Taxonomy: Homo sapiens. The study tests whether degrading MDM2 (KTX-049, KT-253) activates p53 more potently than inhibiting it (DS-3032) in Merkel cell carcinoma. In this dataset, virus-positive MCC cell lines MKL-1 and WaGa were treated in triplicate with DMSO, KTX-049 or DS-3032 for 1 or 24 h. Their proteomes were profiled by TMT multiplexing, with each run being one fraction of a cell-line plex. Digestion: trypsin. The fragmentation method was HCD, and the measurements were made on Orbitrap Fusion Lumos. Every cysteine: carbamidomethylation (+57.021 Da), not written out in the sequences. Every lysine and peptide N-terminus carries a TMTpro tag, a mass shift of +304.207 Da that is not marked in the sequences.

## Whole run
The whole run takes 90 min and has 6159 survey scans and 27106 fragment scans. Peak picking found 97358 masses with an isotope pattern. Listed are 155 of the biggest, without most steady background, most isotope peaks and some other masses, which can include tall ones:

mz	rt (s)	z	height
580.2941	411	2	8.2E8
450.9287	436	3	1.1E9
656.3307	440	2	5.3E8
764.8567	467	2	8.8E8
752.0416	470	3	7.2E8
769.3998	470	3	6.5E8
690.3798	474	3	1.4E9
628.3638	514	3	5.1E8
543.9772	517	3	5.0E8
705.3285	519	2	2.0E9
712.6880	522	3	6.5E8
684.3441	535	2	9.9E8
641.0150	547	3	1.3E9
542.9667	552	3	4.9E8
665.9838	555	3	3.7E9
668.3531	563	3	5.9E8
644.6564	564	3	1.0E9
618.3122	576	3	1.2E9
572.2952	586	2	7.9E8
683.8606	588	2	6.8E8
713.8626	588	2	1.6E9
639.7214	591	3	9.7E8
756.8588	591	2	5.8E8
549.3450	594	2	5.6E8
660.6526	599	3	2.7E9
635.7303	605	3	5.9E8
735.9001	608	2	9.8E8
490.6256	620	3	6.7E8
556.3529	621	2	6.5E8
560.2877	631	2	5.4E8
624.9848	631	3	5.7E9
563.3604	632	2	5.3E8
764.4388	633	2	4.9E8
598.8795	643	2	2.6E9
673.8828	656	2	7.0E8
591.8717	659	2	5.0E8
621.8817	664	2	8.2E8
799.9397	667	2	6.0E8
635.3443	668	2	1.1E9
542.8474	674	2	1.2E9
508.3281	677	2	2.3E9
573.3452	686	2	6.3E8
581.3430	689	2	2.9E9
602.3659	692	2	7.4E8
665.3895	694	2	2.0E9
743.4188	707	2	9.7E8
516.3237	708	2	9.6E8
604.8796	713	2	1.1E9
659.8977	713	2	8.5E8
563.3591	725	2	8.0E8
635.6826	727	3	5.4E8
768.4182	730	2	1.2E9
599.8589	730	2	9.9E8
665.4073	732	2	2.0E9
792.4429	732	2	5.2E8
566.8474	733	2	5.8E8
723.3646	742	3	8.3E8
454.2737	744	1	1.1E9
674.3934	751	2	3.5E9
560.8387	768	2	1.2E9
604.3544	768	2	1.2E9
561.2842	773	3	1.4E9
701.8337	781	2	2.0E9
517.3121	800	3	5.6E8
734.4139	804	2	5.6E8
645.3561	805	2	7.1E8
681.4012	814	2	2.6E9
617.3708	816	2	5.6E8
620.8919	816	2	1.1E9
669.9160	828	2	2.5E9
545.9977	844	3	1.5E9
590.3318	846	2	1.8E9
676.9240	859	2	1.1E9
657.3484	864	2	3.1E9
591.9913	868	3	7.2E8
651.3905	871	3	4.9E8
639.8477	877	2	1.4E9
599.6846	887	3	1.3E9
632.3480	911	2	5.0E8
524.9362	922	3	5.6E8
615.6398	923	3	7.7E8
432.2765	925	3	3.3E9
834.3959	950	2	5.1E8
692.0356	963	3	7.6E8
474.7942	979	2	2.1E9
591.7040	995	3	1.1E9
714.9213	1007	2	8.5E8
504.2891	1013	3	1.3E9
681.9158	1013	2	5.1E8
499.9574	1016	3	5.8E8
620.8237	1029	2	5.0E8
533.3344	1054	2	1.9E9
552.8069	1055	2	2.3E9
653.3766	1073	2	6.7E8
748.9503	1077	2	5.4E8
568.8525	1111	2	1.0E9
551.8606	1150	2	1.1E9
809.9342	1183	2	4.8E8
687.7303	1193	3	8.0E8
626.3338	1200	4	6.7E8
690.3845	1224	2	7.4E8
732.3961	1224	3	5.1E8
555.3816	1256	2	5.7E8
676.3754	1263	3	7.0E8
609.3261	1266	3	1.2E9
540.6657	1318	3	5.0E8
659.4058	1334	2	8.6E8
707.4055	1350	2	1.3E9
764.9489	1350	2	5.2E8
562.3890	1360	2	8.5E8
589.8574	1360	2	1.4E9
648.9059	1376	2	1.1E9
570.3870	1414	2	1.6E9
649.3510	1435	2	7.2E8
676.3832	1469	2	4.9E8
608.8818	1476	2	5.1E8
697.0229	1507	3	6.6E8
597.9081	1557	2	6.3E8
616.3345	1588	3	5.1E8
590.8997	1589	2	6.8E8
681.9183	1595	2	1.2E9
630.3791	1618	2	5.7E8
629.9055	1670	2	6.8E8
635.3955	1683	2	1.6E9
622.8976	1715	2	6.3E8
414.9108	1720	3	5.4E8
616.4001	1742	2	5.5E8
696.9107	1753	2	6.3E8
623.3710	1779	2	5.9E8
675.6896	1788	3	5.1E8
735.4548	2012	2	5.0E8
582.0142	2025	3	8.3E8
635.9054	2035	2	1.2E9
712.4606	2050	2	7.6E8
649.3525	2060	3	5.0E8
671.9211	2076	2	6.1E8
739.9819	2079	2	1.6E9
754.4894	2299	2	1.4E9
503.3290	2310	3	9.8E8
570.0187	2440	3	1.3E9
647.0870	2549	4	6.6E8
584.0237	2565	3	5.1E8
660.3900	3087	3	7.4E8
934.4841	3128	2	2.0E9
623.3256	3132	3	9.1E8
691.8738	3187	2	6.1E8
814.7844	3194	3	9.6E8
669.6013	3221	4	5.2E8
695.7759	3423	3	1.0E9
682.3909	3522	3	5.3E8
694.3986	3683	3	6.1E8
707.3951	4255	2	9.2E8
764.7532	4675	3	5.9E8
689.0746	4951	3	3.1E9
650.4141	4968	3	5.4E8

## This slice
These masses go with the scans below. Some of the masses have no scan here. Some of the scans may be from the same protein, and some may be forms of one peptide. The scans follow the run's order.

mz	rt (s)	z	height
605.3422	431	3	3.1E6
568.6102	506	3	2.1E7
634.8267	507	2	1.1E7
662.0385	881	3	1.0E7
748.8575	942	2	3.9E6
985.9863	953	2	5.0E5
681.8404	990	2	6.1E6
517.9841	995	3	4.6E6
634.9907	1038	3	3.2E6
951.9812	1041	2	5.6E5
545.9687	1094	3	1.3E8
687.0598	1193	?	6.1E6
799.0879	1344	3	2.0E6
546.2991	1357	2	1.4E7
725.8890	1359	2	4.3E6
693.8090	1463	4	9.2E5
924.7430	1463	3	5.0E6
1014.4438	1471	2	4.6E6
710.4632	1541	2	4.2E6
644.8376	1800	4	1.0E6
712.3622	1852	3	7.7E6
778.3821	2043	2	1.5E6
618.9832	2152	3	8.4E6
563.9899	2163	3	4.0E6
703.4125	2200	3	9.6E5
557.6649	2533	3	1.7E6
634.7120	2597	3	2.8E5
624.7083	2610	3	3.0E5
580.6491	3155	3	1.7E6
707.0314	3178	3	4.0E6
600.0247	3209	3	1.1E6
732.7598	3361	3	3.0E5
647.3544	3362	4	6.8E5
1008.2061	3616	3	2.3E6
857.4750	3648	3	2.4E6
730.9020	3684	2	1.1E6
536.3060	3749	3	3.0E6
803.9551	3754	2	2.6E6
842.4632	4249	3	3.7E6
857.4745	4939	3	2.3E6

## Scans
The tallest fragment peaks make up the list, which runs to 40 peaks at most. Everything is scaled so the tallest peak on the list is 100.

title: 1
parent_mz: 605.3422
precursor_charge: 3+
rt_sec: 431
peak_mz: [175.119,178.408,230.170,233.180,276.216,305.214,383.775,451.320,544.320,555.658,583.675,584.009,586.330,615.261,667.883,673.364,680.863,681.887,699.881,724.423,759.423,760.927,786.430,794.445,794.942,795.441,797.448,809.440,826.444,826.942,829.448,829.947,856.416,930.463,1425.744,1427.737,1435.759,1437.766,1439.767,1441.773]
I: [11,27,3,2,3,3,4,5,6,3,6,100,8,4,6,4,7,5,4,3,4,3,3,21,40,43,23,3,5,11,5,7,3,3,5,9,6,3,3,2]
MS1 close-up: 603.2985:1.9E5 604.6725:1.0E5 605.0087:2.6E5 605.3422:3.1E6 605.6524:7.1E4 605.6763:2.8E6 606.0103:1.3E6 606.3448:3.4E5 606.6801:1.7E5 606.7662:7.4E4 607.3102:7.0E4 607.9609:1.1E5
Best hit: M[+15.9949]KQEEQLQR
How sure: 0.90
Alternatives: none close
Protein: Galactosylgalactosylxylosylprotein 3-beta-glucuronosyltransferase 3 (B3GAT3, O94766)
What each peak is: 175.119 (y1); 544.320 (y4); 673.364 (y5); 930.463 (y7); 681.887 (y8(2+)); 699.881 (b6(2+)); 584.009 (parent-CH4SO(3+)); 305.214 (whole tag)

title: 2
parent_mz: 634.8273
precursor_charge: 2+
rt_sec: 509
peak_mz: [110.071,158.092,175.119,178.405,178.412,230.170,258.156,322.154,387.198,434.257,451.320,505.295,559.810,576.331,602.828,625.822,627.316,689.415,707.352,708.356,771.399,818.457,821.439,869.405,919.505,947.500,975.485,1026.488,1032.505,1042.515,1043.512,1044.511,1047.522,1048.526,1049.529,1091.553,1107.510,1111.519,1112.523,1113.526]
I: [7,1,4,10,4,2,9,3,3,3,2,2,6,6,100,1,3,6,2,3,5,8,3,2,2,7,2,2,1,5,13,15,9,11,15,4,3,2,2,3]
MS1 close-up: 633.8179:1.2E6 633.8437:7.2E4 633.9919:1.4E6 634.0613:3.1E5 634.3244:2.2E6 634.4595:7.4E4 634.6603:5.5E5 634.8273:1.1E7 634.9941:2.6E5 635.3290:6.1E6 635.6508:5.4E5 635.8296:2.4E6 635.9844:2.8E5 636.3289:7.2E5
Best hit: EAALEEM[+15.9949]R
How sure: 0.90
Alternatives: none close
Protein: Ligand-dependent nuclear receptor-interacting factor 1 (LRIF1, Q5T3J3)
What each peak is: 175.119 (y1); 322.154 (y2); 434.257 (b1); 505.295 (b2); 576.331 (b3); 689.415 (b4); 818.457 (b5); 947.500 (b6); 158.092 (y1-NH3); 258.156 (y2-CH4SO); 387.198 (y3-CH4SO); 771.399 (y7-CH4SO); 919.505 (a6); 602.828 (parent-CH4SO(2+)); 625.822 (parent-H2O(2+))

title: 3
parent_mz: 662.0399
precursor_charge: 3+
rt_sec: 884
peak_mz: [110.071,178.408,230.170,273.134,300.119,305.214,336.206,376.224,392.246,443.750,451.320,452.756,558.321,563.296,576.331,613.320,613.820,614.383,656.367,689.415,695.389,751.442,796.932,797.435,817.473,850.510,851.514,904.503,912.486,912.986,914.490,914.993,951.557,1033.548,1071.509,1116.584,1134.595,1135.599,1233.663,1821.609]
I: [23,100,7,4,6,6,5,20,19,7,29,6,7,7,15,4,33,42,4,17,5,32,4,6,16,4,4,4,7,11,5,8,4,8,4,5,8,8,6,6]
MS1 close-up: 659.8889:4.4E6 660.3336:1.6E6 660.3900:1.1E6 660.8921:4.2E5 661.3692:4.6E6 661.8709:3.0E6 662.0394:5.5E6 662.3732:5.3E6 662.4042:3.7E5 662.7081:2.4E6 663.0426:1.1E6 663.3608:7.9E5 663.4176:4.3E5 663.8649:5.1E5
Best hit: SPSLQSETVHYK
How sure: 0.99
Alternatives: none close
Protein: E3 ubiquitin-protein ligase MGRN1 (MGRN1, O60291)
What each peak is: 451.320 (y1); 614.383 (y2); 751.442 (y3); 376.224 (y3(2+)); 850.510 (y4); 951.557 (y5); 796.932 (y11(2+)); 392.246 (b1); 576.331 (b3); 689.415 (b4); 817.473 (b5); 904.503 (b6); 1033.548 (b7); 1134.595 (b8); 1233.663 (b9); 558.321 (b3-H2O); 1116.584 (b8-H2O); 656.367 (parent-NH3(3+)); 110.071 (Imm-H); 305.214 (whole tag); 797.435 (y11(2+) isotope); 851.514 (y4 isotope); 1135.599 (b8 isotope)

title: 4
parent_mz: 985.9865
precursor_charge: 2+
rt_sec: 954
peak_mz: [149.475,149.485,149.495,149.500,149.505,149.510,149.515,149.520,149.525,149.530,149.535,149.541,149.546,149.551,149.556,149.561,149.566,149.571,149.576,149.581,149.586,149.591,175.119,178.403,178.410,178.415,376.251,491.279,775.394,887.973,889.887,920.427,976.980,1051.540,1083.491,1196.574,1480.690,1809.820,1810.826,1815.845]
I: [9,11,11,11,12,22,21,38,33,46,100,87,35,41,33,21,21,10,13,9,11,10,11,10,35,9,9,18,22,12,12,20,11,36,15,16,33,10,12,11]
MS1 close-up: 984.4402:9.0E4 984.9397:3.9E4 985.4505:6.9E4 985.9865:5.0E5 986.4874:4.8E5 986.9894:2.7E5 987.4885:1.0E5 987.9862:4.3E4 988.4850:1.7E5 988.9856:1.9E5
Best hit: ADGQEDYLPSSTVER
How sure: 0.90
Alternatives: none close
Protein: DENN domain-containing protein 2A (DENND2A, Q9ULE3)
What each peak is: 175.119 (y1); 775.394 (y7); 1051.540 (y9); 1480.690 (y13); 376.251 (b1); 491.279 (b2); 920.427 (b6); 1083.491 (b7); 1196.574 (b8); 976.980 (parent-H2O(2+))

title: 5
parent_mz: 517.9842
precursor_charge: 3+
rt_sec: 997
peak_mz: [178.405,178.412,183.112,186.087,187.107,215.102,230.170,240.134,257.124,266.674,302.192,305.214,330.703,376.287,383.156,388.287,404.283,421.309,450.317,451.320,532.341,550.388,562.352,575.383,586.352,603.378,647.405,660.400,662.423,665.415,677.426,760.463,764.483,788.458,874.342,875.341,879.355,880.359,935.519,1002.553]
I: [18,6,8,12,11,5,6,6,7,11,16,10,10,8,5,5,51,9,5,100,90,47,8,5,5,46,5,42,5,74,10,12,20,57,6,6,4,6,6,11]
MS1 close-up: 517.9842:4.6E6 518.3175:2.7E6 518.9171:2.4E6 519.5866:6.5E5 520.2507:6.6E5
Best hit: VQAGQVDVK
How sure: 0.99
Alternatives: none close
Protein: Protein AHNAK2 (AHNAK2, Q8IVF2)
What each peak is: 451.320 (y1); 550.388 (y2); 665.415 (y3); 764.483 (y4); 404.283 (b1); 532.341 (b2); 603.378 (b3); 660.400 (b4); 788.458 (b5); 1002.553 (b7); 647.405 (y3-H2O); 586.352 (b3-NH3); 376.287 (a1); 575.383 (a3); 760.463 (a5); 186.087 (GQ internal); 187.107 (VD-CO internal); 215.102 (VD internal); 257.124 (QAG internal); 305.214 (whole tag)

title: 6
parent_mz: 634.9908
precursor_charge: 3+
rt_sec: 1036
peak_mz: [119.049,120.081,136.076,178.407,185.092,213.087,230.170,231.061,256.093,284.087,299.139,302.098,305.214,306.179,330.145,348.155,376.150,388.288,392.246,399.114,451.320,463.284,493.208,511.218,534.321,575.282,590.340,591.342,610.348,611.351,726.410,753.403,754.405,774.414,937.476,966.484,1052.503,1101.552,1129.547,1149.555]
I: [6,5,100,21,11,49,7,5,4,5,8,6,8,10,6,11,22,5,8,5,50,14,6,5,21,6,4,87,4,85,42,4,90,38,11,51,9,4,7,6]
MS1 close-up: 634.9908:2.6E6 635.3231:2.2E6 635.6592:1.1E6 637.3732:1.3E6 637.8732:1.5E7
Best hit: SAAGYPDYYCK
How sure: 0.99
Alternatives: none close
Protein: Chromodomain-helicase-DNA-binding protein 1 (CHD1, O14646)
What each peak is: 451.320 (y1); 611.351 (y2); 306.179 (y2(2+)); 774.414 (y3); 937.476 (y4); 1052.503 (y5); 1149.555 (y6); 575.282 (y6(2+)); 392.246 (b1); 463.284 (b2); 534.321 (b3); 591.342 (b4); 754.405 (b5); 966.484 (b7); 1129.547 (b8); 726.410 (a5); 1101.552 (a8); 185.092 (PD-CO internal); 213.087 (PD internal); 376.150 (YPD internal); 136.076 (Imm-Y); 305.214 (whole tag)

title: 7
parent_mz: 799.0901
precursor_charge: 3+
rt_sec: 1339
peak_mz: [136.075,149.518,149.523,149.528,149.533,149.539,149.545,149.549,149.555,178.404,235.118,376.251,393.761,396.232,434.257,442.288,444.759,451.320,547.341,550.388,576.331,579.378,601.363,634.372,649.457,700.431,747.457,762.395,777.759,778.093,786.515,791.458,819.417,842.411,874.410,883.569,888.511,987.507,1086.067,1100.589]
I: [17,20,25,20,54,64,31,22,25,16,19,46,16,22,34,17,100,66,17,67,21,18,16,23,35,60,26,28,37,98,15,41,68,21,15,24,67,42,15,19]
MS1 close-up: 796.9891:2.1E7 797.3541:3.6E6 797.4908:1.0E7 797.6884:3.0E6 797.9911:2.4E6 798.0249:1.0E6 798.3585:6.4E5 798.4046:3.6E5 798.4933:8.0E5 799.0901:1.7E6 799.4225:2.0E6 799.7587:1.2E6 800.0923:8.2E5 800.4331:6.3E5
Best hit: EISIM[+15.9949]QQCDSPHVVK
How sure: 0.99
Alternatives: none close
Protein: Serine/threonine-protein kinase 4 (STK4, Q13043)
What each peak is: 451.320 (y1); 550.388 (y2); 649.457 (y3); 786.515 (y4); 393.761 (y4(2+)); 883.569 (y5); 442.288 (y5(2+)); 434.257 (b1); 547.341 (b2); 634.372 (b3); 747.457 (b4); 777.759 (parent-CH4SO(3+)); 778.093 (parent-CH4SO(3+) isotope)

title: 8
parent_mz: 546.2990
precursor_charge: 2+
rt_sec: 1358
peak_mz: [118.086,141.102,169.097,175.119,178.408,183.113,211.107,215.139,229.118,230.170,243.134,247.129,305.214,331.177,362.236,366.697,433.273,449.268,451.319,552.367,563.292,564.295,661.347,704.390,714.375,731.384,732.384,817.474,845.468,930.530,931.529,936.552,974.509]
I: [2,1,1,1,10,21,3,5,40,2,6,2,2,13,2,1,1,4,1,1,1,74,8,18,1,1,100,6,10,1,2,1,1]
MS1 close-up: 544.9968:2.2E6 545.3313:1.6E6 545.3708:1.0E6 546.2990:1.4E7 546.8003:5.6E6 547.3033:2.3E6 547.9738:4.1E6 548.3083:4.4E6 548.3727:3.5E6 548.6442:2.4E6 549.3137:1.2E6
Best hit: GSDPAIEV
How sure: 0.99
Alternatives: none close
Protein: Galactosylgalactosylxylosylprotein 3-beta-glucuronosyltransferase 3 (B3GAT3, O94766)
What each peak is: 118.086 (y1); 247.129 (y2); 362.236 (b1); 449.268 (b2); 564.295 (b3); 661.347 (b4); 732.384 (b5); 845.468 (b6); 974.509 (b7); 229.118 (y2-H2O); 714.375 (b5-H2O); 704.390 (a5); 817.474 (a6); 141.102 (PA-CO internal); 169.097 (PA internal); 215.139 (IE-CO internal); 243.134 (IE internal); 305.214 (whole tag)

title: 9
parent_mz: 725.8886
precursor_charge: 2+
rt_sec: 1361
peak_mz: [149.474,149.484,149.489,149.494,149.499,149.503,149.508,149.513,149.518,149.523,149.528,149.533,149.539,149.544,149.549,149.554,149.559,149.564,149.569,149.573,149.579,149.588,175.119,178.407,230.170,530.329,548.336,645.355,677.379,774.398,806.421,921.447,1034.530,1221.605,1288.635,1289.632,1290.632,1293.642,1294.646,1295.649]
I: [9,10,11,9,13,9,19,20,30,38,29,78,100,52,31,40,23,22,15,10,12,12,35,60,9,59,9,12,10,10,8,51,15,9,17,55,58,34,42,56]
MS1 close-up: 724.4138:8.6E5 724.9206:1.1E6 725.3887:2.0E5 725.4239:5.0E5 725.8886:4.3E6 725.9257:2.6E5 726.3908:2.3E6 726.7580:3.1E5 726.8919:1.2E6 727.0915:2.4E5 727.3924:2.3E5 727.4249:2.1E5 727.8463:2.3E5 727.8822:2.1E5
Best hit: GSVEEDILER
How sure: 0.99
Alternatives: none close
Protein: Chromodomain-helicase-DNA-binding protein 1 (CHD1, O14646)
What each peak is: 175.119 (y1); 530.329 (y4); 645.355 (y5); 774.398 (y6); 548.336 (b3); 677.379 (b4); 806.421 (b5); 921.447 (b6); 1034.530 (b7)

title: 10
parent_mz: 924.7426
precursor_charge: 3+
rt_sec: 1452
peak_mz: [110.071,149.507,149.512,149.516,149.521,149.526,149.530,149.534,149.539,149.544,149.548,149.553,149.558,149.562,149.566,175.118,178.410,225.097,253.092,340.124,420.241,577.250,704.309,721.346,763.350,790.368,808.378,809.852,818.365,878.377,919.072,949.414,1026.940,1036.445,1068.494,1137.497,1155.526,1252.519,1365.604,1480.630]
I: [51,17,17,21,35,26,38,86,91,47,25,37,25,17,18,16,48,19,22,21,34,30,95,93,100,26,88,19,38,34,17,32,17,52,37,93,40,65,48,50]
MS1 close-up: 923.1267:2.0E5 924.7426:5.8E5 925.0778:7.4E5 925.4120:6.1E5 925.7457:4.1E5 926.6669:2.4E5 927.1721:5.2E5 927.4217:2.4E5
Best hit: DWDSPYSHDLDTSADSVGNACR
How sure: 0.99
Alternatives: none close
Protein: 5'-3' exonuclease PLD3 (PLD3, Q8IV08)
What each peak is: 175.118 (y1); 577.250 (y5); 763.350 (y7); 878.377 (y8); 949.414 (y9); 1036.445 (y10); 1137.497 (y11); 1252.519 (y12); 1365.604 (y13); 1480.630 (y14); 420.241 (b1); 721.346 (b3); 808.378 (b4); 1068.494 (b6); 1155.526 (b7); 704.309 (b9(2+)); 818.365 (b11(2+)); 790.368 (b4-H2O); 919.072 (parent-NH3(3+)); 225.097 (SH internal); 253.092 (HD internal); 340.124 (SHD internal); 110.071 (Imm-H)

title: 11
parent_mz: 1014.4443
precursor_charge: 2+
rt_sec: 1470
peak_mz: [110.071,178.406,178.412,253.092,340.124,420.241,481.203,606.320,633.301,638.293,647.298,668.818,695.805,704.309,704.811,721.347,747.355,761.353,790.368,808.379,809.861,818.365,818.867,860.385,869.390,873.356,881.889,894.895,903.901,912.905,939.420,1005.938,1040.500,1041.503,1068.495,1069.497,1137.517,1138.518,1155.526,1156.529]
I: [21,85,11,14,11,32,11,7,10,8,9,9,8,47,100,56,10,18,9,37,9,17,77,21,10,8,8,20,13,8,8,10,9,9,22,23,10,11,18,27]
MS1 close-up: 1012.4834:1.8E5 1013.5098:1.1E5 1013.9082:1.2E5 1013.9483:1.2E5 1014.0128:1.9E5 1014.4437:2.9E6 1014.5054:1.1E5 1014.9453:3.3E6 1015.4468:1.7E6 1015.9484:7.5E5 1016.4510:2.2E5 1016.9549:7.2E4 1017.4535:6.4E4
Against scan 10, the neutral mass is about 744.33 Da lighter. The peaks in common include that scan's b1, b3, b4, b6, b7, b9(2+) and b11(2+).
Best hit: DWDSPYSHDLDTSAD
How sure: 0.99
Alternatives: none close
Protein: 5'-3' exonuclease PLD3 (PLD3, Q8IV08)
What each peak is: 873.356 (y8); 420.241 (b1); 606.320 (b2); 721.347 (b3); 808.379 (b4); 1068.495 (b6); 1155.526 (b7); 704.309 (b9(2+)); 818.365 (b11(2+)); 790.368 (b4-H2O); 1137.517 (b7-H2O); 1040.500 (a6); 1005.938 (parent-NH3(2+)); 340.124 (SHD internal); 481.203 (HDLD internal); 110.071 (Imm-H); 1041.503 (a6 isotope); 1069.497 (b6 isotope); 1138.518 (b7-H2O isotope)

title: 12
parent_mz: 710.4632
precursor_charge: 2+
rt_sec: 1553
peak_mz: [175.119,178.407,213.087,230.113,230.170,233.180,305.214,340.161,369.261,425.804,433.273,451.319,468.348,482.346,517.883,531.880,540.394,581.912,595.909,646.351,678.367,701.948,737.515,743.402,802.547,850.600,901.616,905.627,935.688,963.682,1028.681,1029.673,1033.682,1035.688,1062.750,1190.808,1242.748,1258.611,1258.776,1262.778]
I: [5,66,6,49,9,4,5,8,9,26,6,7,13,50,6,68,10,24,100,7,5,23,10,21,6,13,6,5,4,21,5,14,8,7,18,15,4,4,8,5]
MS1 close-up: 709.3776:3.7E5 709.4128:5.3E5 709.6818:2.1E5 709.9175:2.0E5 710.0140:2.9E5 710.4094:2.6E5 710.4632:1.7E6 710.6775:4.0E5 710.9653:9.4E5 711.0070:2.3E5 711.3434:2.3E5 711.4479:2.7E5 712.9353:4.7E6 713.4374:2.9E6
Best hit: KLIVQPN
How sure: 0.98
Alternatives: none close
Protein: Dipeptidyl peptidase 3 (DPP3, Q9NY33)
What each peak is: 230.113 (y2); 737.515 (b1); 850.600 (b2); 963.682 (b3); 1062.750 (b4); 531.880 (b4(2+)); 1190.808 (b5); 595.909 (b5(2+)); 213.087 (y2-NH3); 340.161 (y3-H2O); 935.688 (a3); 701.948 (parent-NH3(2+)); 305.214 (whole tag)

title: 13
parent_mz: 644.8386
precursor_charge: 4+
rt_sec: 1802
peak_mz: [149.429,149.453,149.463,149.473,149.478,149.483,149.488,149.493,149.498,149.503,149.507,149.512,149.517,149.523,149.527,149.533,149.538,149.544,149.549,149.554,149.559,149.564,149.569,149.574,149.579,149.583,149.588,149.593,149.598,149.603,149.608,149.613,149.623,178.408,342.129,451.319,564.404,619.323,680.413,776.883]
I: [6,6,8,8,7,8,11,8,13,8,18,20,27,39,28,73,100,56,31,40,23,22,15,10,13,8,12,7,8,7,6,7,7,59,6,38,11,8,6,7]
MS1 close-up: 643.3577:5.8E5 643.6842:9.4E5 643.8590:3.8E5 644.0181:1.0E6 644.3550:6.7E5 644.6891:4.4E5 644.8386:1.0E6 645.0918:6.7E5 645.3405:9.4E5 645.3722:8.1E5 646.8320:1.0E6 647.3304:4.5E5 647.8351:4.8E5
Best hit: GWSHIHNTWETEETLK
How sure: 0.90
Alternatives: none close
Protein: Chromodomain-helicase-DNA-binding protein 1 (CHD1, O14646)
What each peak is: 451.319 (y1); 564.404 (y2); 619.323 (b8(2+)); 776.883 (b10(2+))

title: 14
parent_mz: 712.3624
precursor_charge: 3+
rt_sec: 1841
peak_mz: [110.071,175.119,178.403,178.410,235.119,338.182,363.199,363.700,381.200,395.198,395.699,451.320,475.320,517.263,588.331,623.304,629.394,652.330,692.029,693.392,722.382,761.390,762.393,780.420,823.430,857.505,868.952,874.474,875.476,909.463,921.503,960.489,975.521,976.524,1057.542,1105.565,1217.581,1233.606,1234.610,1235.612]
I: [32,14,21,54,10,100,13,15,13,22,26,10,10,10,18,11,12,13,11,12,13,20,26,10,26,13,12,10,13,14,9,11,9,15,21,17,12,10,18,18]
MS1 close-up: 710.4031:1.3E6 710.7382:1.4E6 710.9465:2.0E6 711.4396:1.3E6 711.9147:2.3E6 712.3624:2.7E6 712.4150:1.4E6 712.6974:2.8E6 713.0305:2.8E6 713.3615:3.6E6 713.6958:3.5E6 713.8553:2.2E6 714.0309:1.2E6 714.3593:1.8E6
Best hit: M[+15.9949]AEHLEETLSAVTNNR
How sure: 0.90
Alternatives: none close
Protein: Eukaryotic translation initiation factor 4E transporter (EIF4ENIF1, Q9NRA8)
What each peak is: 175.119 (y1); 761.390 (y7); 381.200 (y7(2+)); 874.474 (y8); 975.521 (y9); 1233.606 (y11); 652.330 (b3); 395.198 (b4(2+)); 588.331 (b3-CH4SO); 110.071 (Imm-H)

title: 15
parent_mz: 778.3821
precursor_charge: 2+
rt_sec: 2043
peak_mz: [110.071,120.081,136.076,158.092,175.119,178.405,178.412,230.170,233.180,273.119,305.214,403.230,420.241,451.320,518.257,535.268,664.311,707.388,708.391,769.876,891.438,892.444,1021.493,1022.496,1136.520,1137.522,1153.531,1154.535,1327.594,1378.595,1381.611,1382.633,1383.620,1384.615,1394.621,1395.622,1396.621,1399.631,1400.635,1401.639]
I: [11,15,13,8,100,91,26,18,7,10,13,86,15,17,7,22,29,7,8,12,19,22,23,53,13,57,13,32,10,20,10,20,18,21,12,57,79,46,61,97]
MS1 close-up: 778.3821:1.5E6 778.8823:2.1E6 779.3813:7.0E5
Best hit: DDELNFDLDR
How sure: 0.99
Alternatives: none close
Protein: E3 ubiquitin-protein ligase MGRN1 (MGRN1, O60291)
What each peak is: 175.119 (y1); 403.230 (y3); 518.257 (y4); 892.444 (y7); 1021.493 (y8); 1136.520 (y9); 420.241 (b1); 535.268 (b2); 664.311 (b3); 891.438 (b5); 1153.531 (b7); 158.092 (y1-NH3); 273.119 (y2-NH3); 120.081 (Imm-F); 305.214 (whole tag)

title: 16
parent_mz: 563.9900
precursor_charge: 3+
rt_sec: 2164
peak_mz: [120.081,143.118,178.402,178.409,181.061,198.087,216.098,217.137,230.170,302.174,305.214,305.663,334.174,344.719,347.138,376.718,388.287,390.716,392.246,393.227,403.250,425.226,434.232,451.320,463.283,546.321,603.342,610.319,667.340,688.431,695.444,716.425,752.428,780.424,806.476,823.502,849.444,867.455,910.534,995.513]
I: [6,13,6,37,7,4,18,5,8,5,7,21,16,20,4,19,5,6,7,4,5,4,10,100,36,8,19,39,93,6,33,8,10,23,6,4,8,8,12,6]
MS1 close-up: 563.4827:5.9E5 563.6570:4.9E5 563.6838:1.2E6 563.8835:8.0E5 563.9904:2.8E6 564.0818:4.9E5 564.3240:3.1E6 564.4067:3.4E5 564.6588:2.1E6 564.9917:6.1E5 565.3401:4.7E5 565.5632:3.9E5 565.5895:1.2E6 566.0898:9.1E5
Best hit: SAM[+15.9949]GISQMLK
How sure: 0.99
Alternatives: none close
Protein: Arginine--tRNA ligase, cytoplasmic (RARS1, P54136)
What each peak is: 451.320 (y1); 695.444 (y3); 823.502 (y4); 910.534 (y5); 392.246 (b1); 463.283 (b2); 610.319 (b3); 667.340 (b4); 780.424 (b5); 867.455 (b6); 995.513 (b7); 806.476 (y4-NH3); 546.321 (b3-CH4SO); 603.342 (b4-CH4SO); 716.425 (b5-CH4SO); 849.444 (b6-H2O); 752.428 (a5); 198.087 (SQ-H2O internal); 216.098 (SQ internal); 347.138 (SQM internal); 305.214 (whole tag)

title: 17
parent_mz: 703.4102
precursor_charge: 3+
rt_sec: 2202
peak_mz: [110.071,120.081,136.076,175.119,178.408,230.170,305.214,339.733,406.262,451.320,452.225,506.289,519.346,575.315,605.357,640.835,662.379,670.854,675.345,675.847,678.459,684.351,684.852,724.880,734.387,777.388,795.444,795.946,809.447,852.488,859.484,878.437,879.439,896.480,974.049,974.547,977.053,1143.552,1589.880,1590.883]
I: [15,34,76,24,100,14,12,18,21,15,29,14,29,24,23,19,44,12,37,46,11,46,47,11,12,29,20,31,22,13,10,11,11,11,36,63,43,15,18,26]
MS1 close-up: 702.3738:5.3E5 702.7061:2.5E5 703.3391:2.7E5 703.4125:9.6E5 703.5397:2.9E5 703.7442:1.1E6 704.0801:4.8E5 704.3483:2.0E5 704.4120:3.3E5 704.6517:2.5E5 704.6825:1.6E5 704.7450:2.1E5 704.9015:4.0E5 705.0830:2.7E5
Best hit: TLPENLTLEDAKR
How sure: 0.90
Alternatives: none close
Protein: Histone acetyltransferase KAT2A (KAT2A, Q92830)
What each peak is: 175.119 (y1); 678.459 (y3); 339.733 (y3(2+)); 1589.880 (y11); 795.444 (y11(2+)); 406.262 (b1); 519.346 (b2); 859.484 (b5); 305.214 (whole tag); 795.946 (y11(2+) isotope); 1590.883 (y11 isotope)
Probably mixed in: LRPEDSFMSVYPM[+15.9949]QTEHHQTPLDYNR [z=5] - 452.225 (y3); 777.388 (y6); 878.437 (y7); 1143.552 (y9)

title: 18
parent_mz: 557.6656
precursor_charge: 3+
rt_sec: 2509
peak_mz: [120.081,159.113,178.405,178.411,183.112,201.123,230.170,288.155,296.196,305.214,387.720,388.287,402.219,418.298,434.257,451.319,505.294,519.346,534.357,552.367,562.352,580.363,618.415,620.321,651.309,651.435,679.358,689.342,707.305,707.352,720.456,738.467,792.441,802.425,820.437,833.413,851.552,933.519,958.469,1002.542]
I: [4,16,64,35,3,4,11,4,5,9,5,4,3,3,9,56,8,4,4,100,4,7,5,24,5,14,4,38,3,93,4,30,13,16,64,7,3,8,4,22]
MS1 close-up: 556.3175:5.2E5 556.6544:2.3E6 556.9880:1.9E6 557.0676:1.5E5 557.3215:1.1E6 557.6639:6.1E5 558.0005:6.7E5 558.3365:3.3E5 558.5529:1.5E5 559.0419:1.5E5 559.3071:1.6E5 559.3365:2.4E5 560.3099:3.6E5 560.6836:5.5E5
Best hit: EADSLLSVTK
How sure: 0.99
Alternatives: none close
Protein: Melanoregulin (MREG, Q8N565)
What each peak is: 451.319 (y1); 552.367 (y2); 651.435 (y3); 738.467 (y4); 851.552 (y5); 434.257 (b1); 505.294 (b2); 620.321 (b3); 707.352 (b4); 820.437 (b5); 933.519 (b6); 534.357 (y2-H2O); 720.456 (y4-H2O); 689.342 (b4-H2O); 802.425 (b5-H2O); 1002.542 (b7-H2O); 679.358 (a4); 792.441 (a5); 183.112 (SL-H2O internal); 201.123 (SL internal); 288.155 (SVT internal); 305.214 (whole tag)

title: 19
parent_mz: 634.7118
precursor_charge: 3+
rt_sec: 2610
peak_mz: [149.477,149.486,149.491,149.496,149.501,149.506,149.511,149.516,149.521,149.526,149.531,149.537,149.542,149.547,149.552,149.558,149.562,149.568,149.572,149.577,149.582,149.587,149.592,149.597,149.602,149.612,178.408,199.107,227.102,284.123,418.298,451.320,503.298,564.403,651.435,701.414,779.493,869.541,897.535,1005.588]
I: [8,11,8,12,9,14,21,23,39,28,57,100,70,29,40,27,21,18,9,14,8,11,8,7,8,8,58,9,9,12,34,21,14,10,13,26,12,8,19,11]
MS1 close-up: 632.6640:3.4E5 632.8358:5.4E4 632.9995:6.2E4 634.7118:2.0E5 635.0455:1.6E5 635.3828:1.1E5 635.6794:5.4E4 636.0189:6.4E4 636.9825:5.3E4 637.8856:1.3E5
Best hit: LPEGPVPEGASLK
How sure: 0.99
Alternatives: none close
Protein: Protein AHNAK2 (AHNAK2, Q8IVF2)
What each peak is: 451.320 (y1); 564.403 (y2); 651.435 (y3); 779.493 (y5); 1005.588 (y7); 503.298 (y7(2+)); 418.298 (b1); 701.414 (b4); 897.535 (b6); 869.541 (a6)

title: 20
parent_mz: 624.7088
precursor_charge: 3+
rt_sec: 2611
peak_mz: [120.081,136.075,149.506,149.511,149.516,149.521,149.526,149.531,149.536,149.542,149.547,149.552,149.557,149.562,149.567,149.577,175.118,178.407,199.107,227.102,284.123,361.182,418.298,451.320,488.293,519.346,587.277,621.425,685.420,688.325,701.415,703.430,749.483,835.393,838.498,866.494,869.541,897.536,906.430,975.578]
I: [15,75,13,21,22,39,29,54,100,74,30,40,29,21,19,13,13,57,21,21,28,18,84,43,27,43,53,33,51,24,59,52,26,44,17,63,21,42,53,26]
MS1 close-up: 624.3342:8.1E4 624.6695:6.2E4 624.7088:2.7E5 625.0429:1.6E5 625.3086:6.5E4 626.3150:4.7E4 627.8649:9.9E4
Best hit: LPEGPVPEGAGLK
How sure: 0.99
Alternatives: none close
Protein: Protein AHNAK2 (AHNAK2, Q8IVF2)
What each peak is: 451.320 (y1); 621.425 (y3); 749.483 (y5); 975.578 (y7); 488.293 (y7(2+)); 418.298 (b1); 701.415 (b4); 897.536 (b6); 869.541 (a6); 284.123 (PEG internal)

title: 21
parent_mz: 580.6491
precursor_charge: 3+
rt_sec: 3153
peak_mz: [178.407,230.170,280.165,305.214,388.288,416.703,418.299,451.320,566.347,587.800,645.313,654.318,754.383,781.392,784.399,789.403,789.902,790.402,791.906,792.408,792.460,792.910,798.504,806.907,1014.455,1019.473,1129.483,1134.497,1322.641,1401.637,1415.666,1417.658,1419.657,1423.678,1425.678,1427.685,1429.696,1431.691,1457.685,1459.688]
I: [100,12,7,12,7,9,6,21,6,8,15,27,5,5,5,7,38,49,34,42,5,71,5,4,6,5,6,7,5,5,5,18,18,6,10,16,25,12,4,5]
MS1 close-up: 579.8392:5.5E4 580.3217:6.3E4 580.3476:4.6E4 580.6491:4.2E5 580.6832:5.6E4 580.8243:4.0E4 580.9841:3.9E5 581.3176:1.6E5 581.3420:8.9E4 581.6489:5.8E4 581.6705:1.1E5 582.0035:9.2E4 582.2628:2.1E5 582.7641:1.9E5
Best hit: LTFLEEDDK + a sodium ion in place of a proton (+21.982 Da) (site open)
How sure: 0.40
Alternatives: none close
Protein: Dipeptidyl peptidase 3 (DPP3, Q9NY33), if the peptide is right
What each peak is: 451.320 (y1); 566.347 (y2); 416.703 (y4(2+)); 1322.641 (y8); 418.299 (b1); 305.214 (whole tag)

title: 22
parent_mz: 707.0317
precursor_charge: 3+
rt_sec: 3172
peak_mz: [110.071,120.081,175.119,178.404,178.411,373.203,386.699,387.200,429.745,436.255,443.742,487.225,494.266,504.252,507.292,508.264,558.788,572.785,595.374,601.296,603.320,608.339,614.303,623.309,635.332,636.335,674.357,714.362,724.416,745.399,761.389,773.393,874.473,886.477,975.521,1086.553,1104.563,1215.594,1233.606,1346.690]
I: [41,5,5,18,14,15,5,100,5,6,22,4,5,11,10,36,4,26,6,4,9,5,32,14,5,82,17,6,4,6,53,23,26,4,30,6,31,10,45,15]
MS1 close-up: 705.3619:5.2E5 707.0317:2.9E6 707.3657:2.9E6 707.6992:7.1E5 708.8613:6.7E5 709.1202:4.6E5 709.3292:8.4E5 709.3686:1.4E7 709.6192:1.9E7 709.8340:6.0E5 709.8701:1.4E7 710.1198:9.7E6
Relative to scan 14, the neutral mass is about 15.99 Da lighter. Recurring here: scan 14's y1, y7, y8, y9 and y11. Moved by the same mass, divided by the ion's charge: that scan's b3 to 636.335, b4(2+) to 387.200.
Best hit: MAEHLEETLSAVTNNR
How sure: 0.99
Alternatives: none close
Protein: Eukaryotic translation initiation factor 4E transporter (EIF4ENIF1, Q9NRA8)
What each peak is: 175.119 (y1); 504.252 (y4); 603.320 (y5); 674.357 (y6); 761.389 (y7); 874.473 (y8); 975.521 (y9); 1104.563 (y10); 1233.606 (y11); 1346.690 (y12); 436.255 (b1); 507.292 (b2); 636.335 (b3); 773.393 (b4); 387.200 (b4(2+)); 886.477 (b5); 443.742 (b5(2+)); 508.264 (b6(2+)); 572.785 (b7(2+)); 623.309 (b8(2+)); 487.225 (y4-NH3); 1086.553 (y10-H2O); 1215.594 (y11-H2O); 614.303 (b8-H2O(2+)); 714.362 (b10-H2O(2+)); 608.339 (a3); 745.399 (a4); 110.071 (Imm-H)

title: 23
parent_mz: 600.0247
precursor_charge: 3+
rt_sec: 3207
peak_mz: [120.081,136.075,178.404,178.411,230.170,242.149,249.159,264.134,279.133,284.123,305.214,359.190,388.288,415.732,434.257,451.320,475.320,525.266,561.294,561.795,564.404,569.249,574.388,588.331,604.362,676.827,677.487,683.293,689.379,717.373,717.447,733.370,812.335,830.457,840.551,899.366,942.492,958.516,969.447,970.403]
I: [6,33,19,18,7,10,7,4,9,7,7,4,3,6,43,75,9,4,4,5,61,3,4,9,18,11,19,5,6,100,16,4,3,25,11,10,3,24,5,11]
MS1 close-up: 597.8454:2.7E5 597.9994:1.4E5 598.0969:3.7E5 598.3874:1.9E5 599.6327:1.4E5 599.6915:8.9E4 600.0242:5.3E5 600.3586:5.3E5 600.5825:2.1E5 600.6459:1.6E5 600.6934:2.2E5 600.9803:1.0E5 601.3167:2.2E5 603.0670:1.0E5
Best hit: EPGEIQYLIK
How sure: 0.99
Alternatives: none close
Protein: Chromodomain-helicase-DNA-binding protein 1 (CHD1, O14646)
What each peak is: 451.320 (y1); 564.404 (y2); 677.487 (y3); 840.551 (y4); 434.257 (b1); 588.331 (b3); 717.373 (b4); 830.457 (b5); 958.516 (b6); 689.379 (a4); 242.149 (IQ internal); 284.123 (PGE internal); 525.266 (PGEIQ internal); 136.075 (Imm-Y); 305.214 (whole tag)

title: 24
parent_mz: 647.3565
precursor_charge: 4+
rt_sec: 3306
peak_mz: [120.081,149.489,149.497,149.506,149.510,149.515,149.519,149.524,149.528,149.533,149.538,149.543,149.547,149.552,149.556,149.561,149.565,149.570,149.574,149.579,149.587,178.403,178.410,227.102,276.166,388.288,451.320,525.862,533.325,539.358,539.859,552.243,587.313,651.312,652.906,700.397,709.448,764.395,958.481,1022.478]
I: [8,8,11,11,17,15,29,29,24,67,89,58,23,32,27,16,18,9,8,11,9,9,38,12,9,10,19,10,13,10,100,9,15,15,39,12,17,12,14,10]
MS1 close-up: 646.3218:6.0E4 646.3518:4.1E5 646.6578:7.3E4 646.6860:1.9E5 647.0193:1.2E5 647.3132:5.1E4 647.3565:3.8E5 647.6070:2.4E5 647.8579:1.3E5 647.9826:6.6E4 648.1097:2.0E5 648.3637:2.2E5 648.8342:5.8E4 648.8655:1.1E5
Best hit: DILKPEIM[+15.9949]EEIVM[+15.9949]ETR
How sure: 0.99
Alternatives: none close
Protein: Exosome complex component RRP4 (EXOSC2, Q13868)
What each peak is: 276.166 (y2); 552.243 (y4); 651.312 (y5); 764.395 (y6); 1022.478 (y8); 533.325 (b2); 539.859 (b4(2+)); 652.906 (b6(2+)); 709.448 (b7(2+)); 587.313 (y5-CH4SO); 700.397 (y6-CH4SO); 958.481 (y8-CH4SO)

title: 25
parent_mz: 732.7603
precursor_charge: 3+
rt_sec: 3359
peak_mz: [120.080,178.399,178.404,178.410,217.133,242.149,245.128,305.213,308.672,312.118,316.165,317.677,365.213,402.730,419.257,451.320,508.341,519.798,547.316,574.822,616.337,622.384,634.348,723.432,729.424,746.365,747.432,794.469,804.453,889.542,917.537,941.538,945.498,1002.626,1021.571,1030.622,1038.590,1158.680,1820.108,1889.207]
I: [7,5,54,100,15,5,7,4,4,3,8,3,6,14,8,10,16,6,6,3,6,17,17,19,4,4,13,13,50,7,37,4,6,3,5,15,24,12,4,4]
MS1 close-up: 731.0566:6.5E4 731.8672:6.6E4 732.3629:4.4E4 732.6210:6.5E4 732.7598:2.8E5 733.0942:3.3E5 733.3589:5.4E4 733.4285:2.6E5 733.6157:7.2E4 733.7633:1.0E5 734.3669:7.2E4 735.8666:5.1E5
Best hit: NQSIGLIQPFATNGK
How sure: 0.99
Alternatives: none close
Protein: Leucyl-cystinyl aminopeptidase (LNPEP, Q9UIQ6)
What each peak is: 451.320 (y1); 508.341 (y2); 622.384 (y3); 723.432 (y4); 794.469 (y5); 941.538 (y6); 1038.590 (y7); 519.798 (y7(2+)); 419.257 (b1); 547.316 (b2); 634.348 (b3); 747.432 (b4); 804.453 (b5); 917.537 (b6); 1030.622 (b7); 1158.680 (b8); 1021.571 (y7-NH3); 574.822 (y8-H2O(2+)); 616.337 (b3-H2O); 729.424 (b4-H2O); 889.542 (a6); 1002.626 (a7); 217.133 (PF-CO internal); 242.149 (IQ internal); 245.128 (PF internal); 316.165 (PFA internal); 120.080 (Imm-F); 305.213 (whole tag)

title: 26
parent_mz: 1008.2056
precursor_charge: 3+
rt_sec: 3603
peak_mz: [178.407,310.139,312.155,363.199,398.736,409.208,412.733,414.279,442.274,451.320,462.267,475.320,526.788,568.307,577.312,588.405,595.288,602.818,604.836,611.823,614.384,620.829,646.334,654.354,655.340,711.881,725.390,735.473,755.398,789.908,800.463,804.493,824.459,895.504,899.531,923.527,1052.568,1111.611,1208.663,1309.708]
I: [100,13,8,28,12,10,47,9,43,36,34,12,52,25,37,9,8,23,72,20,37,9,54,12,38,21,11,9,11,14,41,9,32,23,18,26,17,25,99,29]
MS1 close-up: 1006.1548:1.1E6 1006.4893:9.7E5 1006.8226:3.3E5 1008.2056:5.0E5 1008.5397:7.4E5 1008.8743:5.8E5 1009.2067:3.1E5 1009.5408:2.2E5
Best hit: HPDAVVETSSLSSVTPPDVWYK
How sure: 0.99
Alternatives: none close
Protein: Protein strawberry notch homolog 1 (SBNO1, A3KN83)
What each peak is: 451.320 (y1); 614.384 (y2); 800.463 (y3); 899.531 (y4); 1111.611 (y6); 1208.663 (y7); 604.836 (y7(2+)); 1309.708 (y8); 442.274 (b1); 654.354 (b3); 725.390 (b4); 363.199 (b4(2+)); 824.459 (b5); 412.733 (b5(2+)); 923.527 (b6); 462.267 (b6(2+)); 1052.568 (b7); 526.788 (b7(2+)); 577.312 (b8(2+)); 620.829 (b9(2+)); 568.307 (b8-H2O(2+)); 611.823 (b9-H2O(2+)); 655.340 (b10-H2O(2+)); 711.881 (b11-H2O(2+)); 755.398 (b12-H2O(2+)); 414.279 (a1); 310.139 (PPD internal); 312.155 (PDV internal); 409.208 (PPDV internal); 595.288 (PPDVW internal)

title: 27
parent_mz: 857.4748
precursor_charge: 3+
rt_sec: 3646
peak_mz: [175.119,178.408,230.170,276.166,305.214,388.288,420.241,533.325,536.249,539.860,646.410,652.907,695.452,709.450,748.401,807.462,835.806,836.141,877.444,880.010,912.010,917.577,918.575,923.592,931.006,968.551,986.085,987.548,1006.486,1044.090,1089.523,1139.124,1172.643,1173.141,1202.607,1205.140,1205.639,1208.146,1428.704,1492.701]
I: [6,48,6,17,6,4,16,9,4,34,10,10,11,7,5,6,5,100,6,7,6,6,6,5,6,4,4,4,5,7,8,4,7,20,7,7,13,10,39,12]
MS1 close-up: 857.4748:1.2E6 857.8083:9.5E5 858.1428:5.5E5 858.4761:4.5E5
Relative to scan 24, the neutral mass is about 15.99 Da lighter. Shared peaks include scan 24's b2, b4(2+), b6(2+), b7(2+) and y2. Shifted by that mass: scan 24's y4 to 536.249, y6 to 748.401, y8 to 1006.486.
Best hit: DILKPEIM[+15.9949]EEIVMETR
How sure: 0.99
Alternatives: none close
Protein: Exosome complex component RRP4 (EXOSC2, Q13868)
What each peak is: 175.119 (y1); 276.166 (y2); 536.249 (y4); 748.401 (y6); 877.444 (y7); 1006.486 (y8); 1492.701 (y12); 420.241 (b1); 533.325 (b2); 646.410 (b3); 539.860 (b4(2+)); 652.907 (b6(2+)); 709.450 (b7(2+)); 912.010 (b10(2+)); 968.551 (b11(2+)); 1089.523 (y9-CH4SO); 1202.607 (y10-CH4SO); 1428.704 (y12-CH4SO); 1139.124 (b14-H2O(2+)); 836.141 (parent-CH4SO(3+)); 305.214 (whole tag)

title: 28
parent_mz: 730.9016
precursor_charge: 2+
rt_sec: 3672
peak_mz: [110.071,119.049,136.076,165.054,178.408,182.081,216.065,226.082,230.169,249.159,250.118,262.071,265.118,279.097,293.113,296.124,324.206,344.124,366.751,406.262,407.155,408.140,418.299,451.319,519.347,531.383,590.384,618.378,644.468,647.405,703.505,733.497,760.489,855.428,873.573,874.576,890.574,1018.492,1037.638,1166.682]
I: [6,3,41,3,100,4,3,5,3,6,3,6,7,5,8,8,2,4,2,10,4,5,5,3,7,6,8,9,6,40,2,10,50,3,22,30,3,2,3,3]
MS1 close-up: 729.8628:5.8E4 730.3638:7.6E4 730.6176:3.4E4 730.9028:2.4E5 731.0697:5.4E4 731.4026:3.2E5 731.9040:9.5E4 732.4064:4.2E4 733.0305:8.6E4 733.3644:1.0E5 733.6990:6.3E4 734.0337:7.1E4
Best hit: TIAGIIYENY
How sure: 0.99
Alternatives: none close
Protein: Protein strawberry notch homolog 1 (SBNO1, A3KN83)
What each peak is: 182.081 (y1); 296.124 (y2); 406.262 (b1); 519.347 (b2); 590.384 (b3); 647.405 (b4); 760.489 (b5); 873.573 (b6); 279.097 (y2-NH3); 407.155 (y3-H2O); 408.140 (y3-NH3); 265.118 (YE-CO internal); 293.113 (YE internal); 136.076 (Imm-Y)

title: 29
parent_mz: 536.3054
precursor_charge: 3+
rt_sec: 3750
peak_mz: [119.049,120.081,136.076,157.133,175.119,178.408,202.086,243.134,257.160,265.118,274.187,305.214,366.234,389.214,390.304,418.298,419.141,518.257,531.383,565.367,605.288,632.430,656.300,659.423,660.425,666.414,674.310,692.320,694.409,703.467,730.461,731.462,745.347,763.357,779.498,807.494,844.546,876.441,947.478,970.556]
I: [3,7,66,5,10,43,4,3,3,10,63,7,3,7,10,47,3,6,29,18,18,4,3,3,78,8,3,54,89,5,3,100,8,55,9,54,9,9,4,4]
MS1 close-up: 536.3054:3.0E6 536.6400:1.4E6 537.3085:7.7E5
Best hit: ILEALASSEDVR
How sure: 0.99
Alternatives: none close
Protein: Leucyl-cystinyl aminopeptidase (LNPEP, Q9UIQ6)
What each peak is: 175.119 (y1); 274.187 (y2); 389.214 (y3); 518.257 (y4); 605.288 (y5); 692.320 (y6); 763.357 (y7); 876.441 (y8); 947.478 (y9); 418.298 (b1); 531.383 (b2); 660.425 (b3); 731.462 (b4); 844.546 (b5); 257.160 (y2-NH3); 674.310 (y6-H2O); 745.347 (y7-H2O); 390.304 (a1); 632.430 (a3); 703.467 (a4); 243.134 (LE internal); 419.141 (SSED internal); 305.214 (whole tag)

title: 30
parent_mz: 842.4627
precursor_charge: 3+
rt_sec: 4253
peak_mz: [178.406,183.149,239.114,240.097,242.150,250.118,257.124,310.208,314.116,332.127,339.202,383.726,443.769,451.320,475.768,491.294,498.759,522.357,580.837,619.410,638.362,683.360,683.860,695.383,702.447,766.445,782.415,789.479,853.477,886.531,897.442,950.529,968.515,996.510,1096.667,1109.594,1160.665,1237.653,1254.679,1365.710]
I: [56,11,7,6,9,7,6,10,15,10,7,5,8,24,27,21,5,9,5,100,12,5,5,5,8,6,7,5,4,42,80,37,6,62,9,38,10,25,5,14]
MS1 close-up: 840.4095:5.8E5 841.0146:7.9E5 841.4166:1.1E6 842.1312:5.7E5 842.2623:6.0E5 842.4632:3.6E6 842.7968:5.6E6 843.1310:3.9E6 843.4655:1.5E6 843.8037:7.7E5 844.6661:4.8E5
Best hit: WFGSDVLQQPLPSM[+15.9949]PAK
How sure: 0.99
Alternatives: none close
Protein: Eukaryotic translation initiation factor 4E transporter (EIF4ENIF1, Q9NRA8)
What each peak is: 451.320 (y1); 522.357 (y2); 619.410 (y3); 310.208 (y3(2+)); 766.445 (y4); 383.726 (y4(2+)); 853.477 (y5); 950.529 (y6); 475.768 (y6(2+)); 1160.665 (y8); 580.837 (y8(2+)); 491.294 (b1); 638.362 (b2); 695.383 (b3); 782.415 (b4); 897.442 (b5); 996.510 (b6); 1109.594 (b7); 1237.653 (b8); 1365.710 (b9); 702.447 (y4-CH4SO); 789.479 (y5-CH4SO); 886.531 (y6-CH4SO); 443.769 (y6-CH4SO(2+)); 1096.667 (y8-CH4SO); 968.515 (a6); 242.150 (LQ internal); 257.124 (QQ internal); 314.116 (PSM[+15.9949]-H2O internal); 332.127 (PSM[+15.9949] internal); 339.202 (QPL internal)

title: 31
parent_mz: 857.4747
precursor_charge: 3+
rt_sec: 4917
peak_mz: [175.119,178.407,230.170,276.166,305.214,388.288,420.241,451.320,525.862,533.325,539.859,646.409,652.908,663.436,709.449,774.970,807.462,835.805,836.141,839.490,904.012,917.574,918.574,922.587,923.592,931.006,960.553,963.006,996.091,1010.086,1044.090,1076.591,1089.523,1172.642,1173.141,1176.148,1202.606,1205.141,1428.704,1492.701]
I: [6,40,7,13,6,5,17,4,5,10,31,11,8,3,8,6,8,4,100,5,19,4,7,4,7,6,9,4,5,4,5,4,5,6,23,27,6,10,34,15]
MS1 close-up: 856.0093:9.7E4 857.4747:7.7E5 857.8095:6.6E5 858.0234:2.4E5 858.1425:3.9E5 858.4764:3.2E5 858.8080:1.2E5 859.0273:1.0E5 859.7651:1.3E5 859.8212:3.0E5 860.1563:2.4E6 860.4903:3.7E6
Same precursor as scan 27, but 21 min later. A modification may sit on another residue here, which would move the fragments between the two sites. Shared peaks include that scan's b2, b3, b4(2+), b6(2+), b7(2+), y1, y2 and y12.
Best hit: DILKPEIMEEIVM[+15.9949]ETR
How sure: 0.99
Alternatives: none close
Protein: Exosome complex component RRP4 (EXOSC2, Q13868)
What each peak is: 175.119 (y1); 276.166 (y2); 1492.701 (y12); 963.006 (y13(2+)); 420.241 (b1); 533.325 (b2); 646.409 (b3); 539.859 (b4(2+)); 652.908 (b6(2+)); 709.449 (b7(2+)); 774.970 (b8(2+)); 839.490 (b9(2+)); 904.012 (b10(2+)); 960.553 (b11(2+)); 1010.086 (b12(2+)); 1089.523 (y9-CH4SO); 1202.606 (y10-CH4SO); 1428.704 (y12-CH4SO); 931.006 (y13-CH4SO(2+)); 836.141 (parent-CH4SO(3+)); 305.214 (whole tag)

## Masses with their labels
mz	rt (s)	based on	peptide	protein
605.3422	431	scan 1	M[+15.9949]KQEEQLQR	B3GAT3
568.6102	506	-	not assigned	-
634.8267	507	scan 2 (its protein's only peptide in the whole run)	EAALEEM[+15.9949]R	LRIF1 (rests on one peptide)
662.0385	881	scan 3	SPSLQSETVHYK	MGRN1
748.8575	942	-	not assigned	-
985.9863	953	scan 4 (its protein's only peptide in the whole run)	ADGQEDYLPSSTVER	DENND2A (rests on one peptide)
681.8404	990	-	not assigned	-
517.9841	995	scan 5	VQAGQVDVK	AHNAK2
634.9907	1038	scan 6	SAAGYPDYYCK	CHD1
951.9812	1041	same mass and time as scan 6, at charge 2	SAAGYPDYYCK	CHD1
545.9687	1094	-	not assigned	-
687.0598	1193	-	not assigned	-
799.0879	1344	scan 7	EISIM[+15.9949]QQCDSPHVVK	STK4
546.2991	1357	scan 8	GSDPAIEV	B3GAT3
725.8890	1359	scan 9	GSVEEDILER	CHD1
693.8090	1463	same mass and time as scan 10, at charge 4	DWDSPYSHDLDTSADSVGNACR	PLD3
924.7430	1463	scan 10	DWDSPYSHDLDTSADSVGNACR	PLD3
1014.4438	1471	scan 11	DWDSPYSHDLDTSAD	PLD3
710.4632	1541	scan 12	KLIVQPN	DPP3
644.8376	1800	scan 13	GWSHIHNTWETEETLK	CHD1
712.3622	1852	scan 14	M[+15.9949]AEHLEETLSAVTNNR	EIF4ENIF1
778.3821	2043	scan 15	DDELNFDLDR	MGRN1
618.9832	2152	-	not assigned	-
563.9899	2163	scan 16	SAM[+15.9949]GISQMLK	RARS1
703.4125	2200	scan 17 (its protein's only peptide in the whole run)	TLPENLTLEDAKR	KAT2A (rests on one peptide)
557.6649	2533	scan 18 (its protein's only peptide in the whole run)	EADSLLSVTK	MREG (rests on one peptide)
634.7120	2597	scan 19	LPEGPVPEGASLK	AHNAK2
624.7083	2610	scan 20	LPEGPVPEGAGLK	AHNAK2
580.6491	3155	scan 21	LTFLEEDDK plus a sodium ion in place of a proton (+21.982 Da), site not determined (only a guess)	DPP3, if the peptide is right
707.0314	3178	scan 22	MAEHLEETLSAVTNNR	EIF4ENIF1
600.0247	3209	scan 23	EPGEIQYLIK	CHD1
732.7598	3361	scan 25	NQSIGLIQPFATNGK	LNPEP
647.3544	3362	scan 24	DILKPEIM[+15.9949]EEIVM[+15.9949]ETR	EXOSC2
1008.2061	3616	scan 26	HPDAVVETSSLSSVTPPDVWYK	SBNO1
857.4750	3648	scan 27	DILKPEIM[+15.9949]EEIVMETR	EXOSC2
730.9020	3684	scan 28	TIAGIIYENY	SBNO1
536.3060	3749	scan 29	ILEALASSEDVR	LNPEP
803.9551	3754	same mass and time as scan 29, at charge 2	ILEALASSEDVR	LNPEP
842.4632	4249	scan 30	WFGSDVLQQPLPSM[+15.9949]PAK	EIF4ENIF1
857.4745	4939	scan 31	DILKPEIMEEIVM[+15.9949]ETR	EXOSC2

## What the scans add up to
- Scans 1 and 8: 2 peptides of Galactosylgalactosylxylosylprotein 3-beta-glucuronosyltransferase 3 (B3GAT3, O94766). These scans cover residues 316-324 and 328-335 of its 335 residues.
- Scans 3 and 15: 2 peptides of E3 ubiquitin-protein ligase MGRN1 (MGRN1, O60291). These scans cover residues 153-164 and 185-194 of its 552 residues.
- Scans 5, 19 and 20: 3 peptides of Protein AHNAK2 (AHNAK2, Q8IVF2). These scans cover residues 892-900, 1396-1408 and 4036-4048 of its 5795 residues.
- Scans 6, 9, 13 and 23: 4 peptides of Chromodomain-helicase-DNA-binding protein 1 (CHD1, O14646). These scans cover residues 312-321, 324-339, 402-412 and 916-925 of its 1710 residues.
- Scans 10 and 11: 2 peptides of 5'-3' exonuclease PLD3 (PLD3, Q8IV08). These scans cover residues 467-488 of its 490 residues.
- Scans 14, 22 and 30: 2 peptides of Eukaryotic translation initiation factor 4E transporter (EIF4ENIF1, Q9NRA8). These scans cover residues 458-473 and 958-974 of its 985 residues.
- Scans 25 and 29: 2 peptides of Leucyl-cystinyl aminopeptidase (LNPEP, Q9UIQ6). These scans cover residues 145-159 and 893-904 of its 1025 residues.
- Scans 26 and 28: 2 peptides of Protein strawberry notch homolog 1 (SBNO1, A3KN83). These scans cover residues 256-277 and 330-339 of its 1393 residues.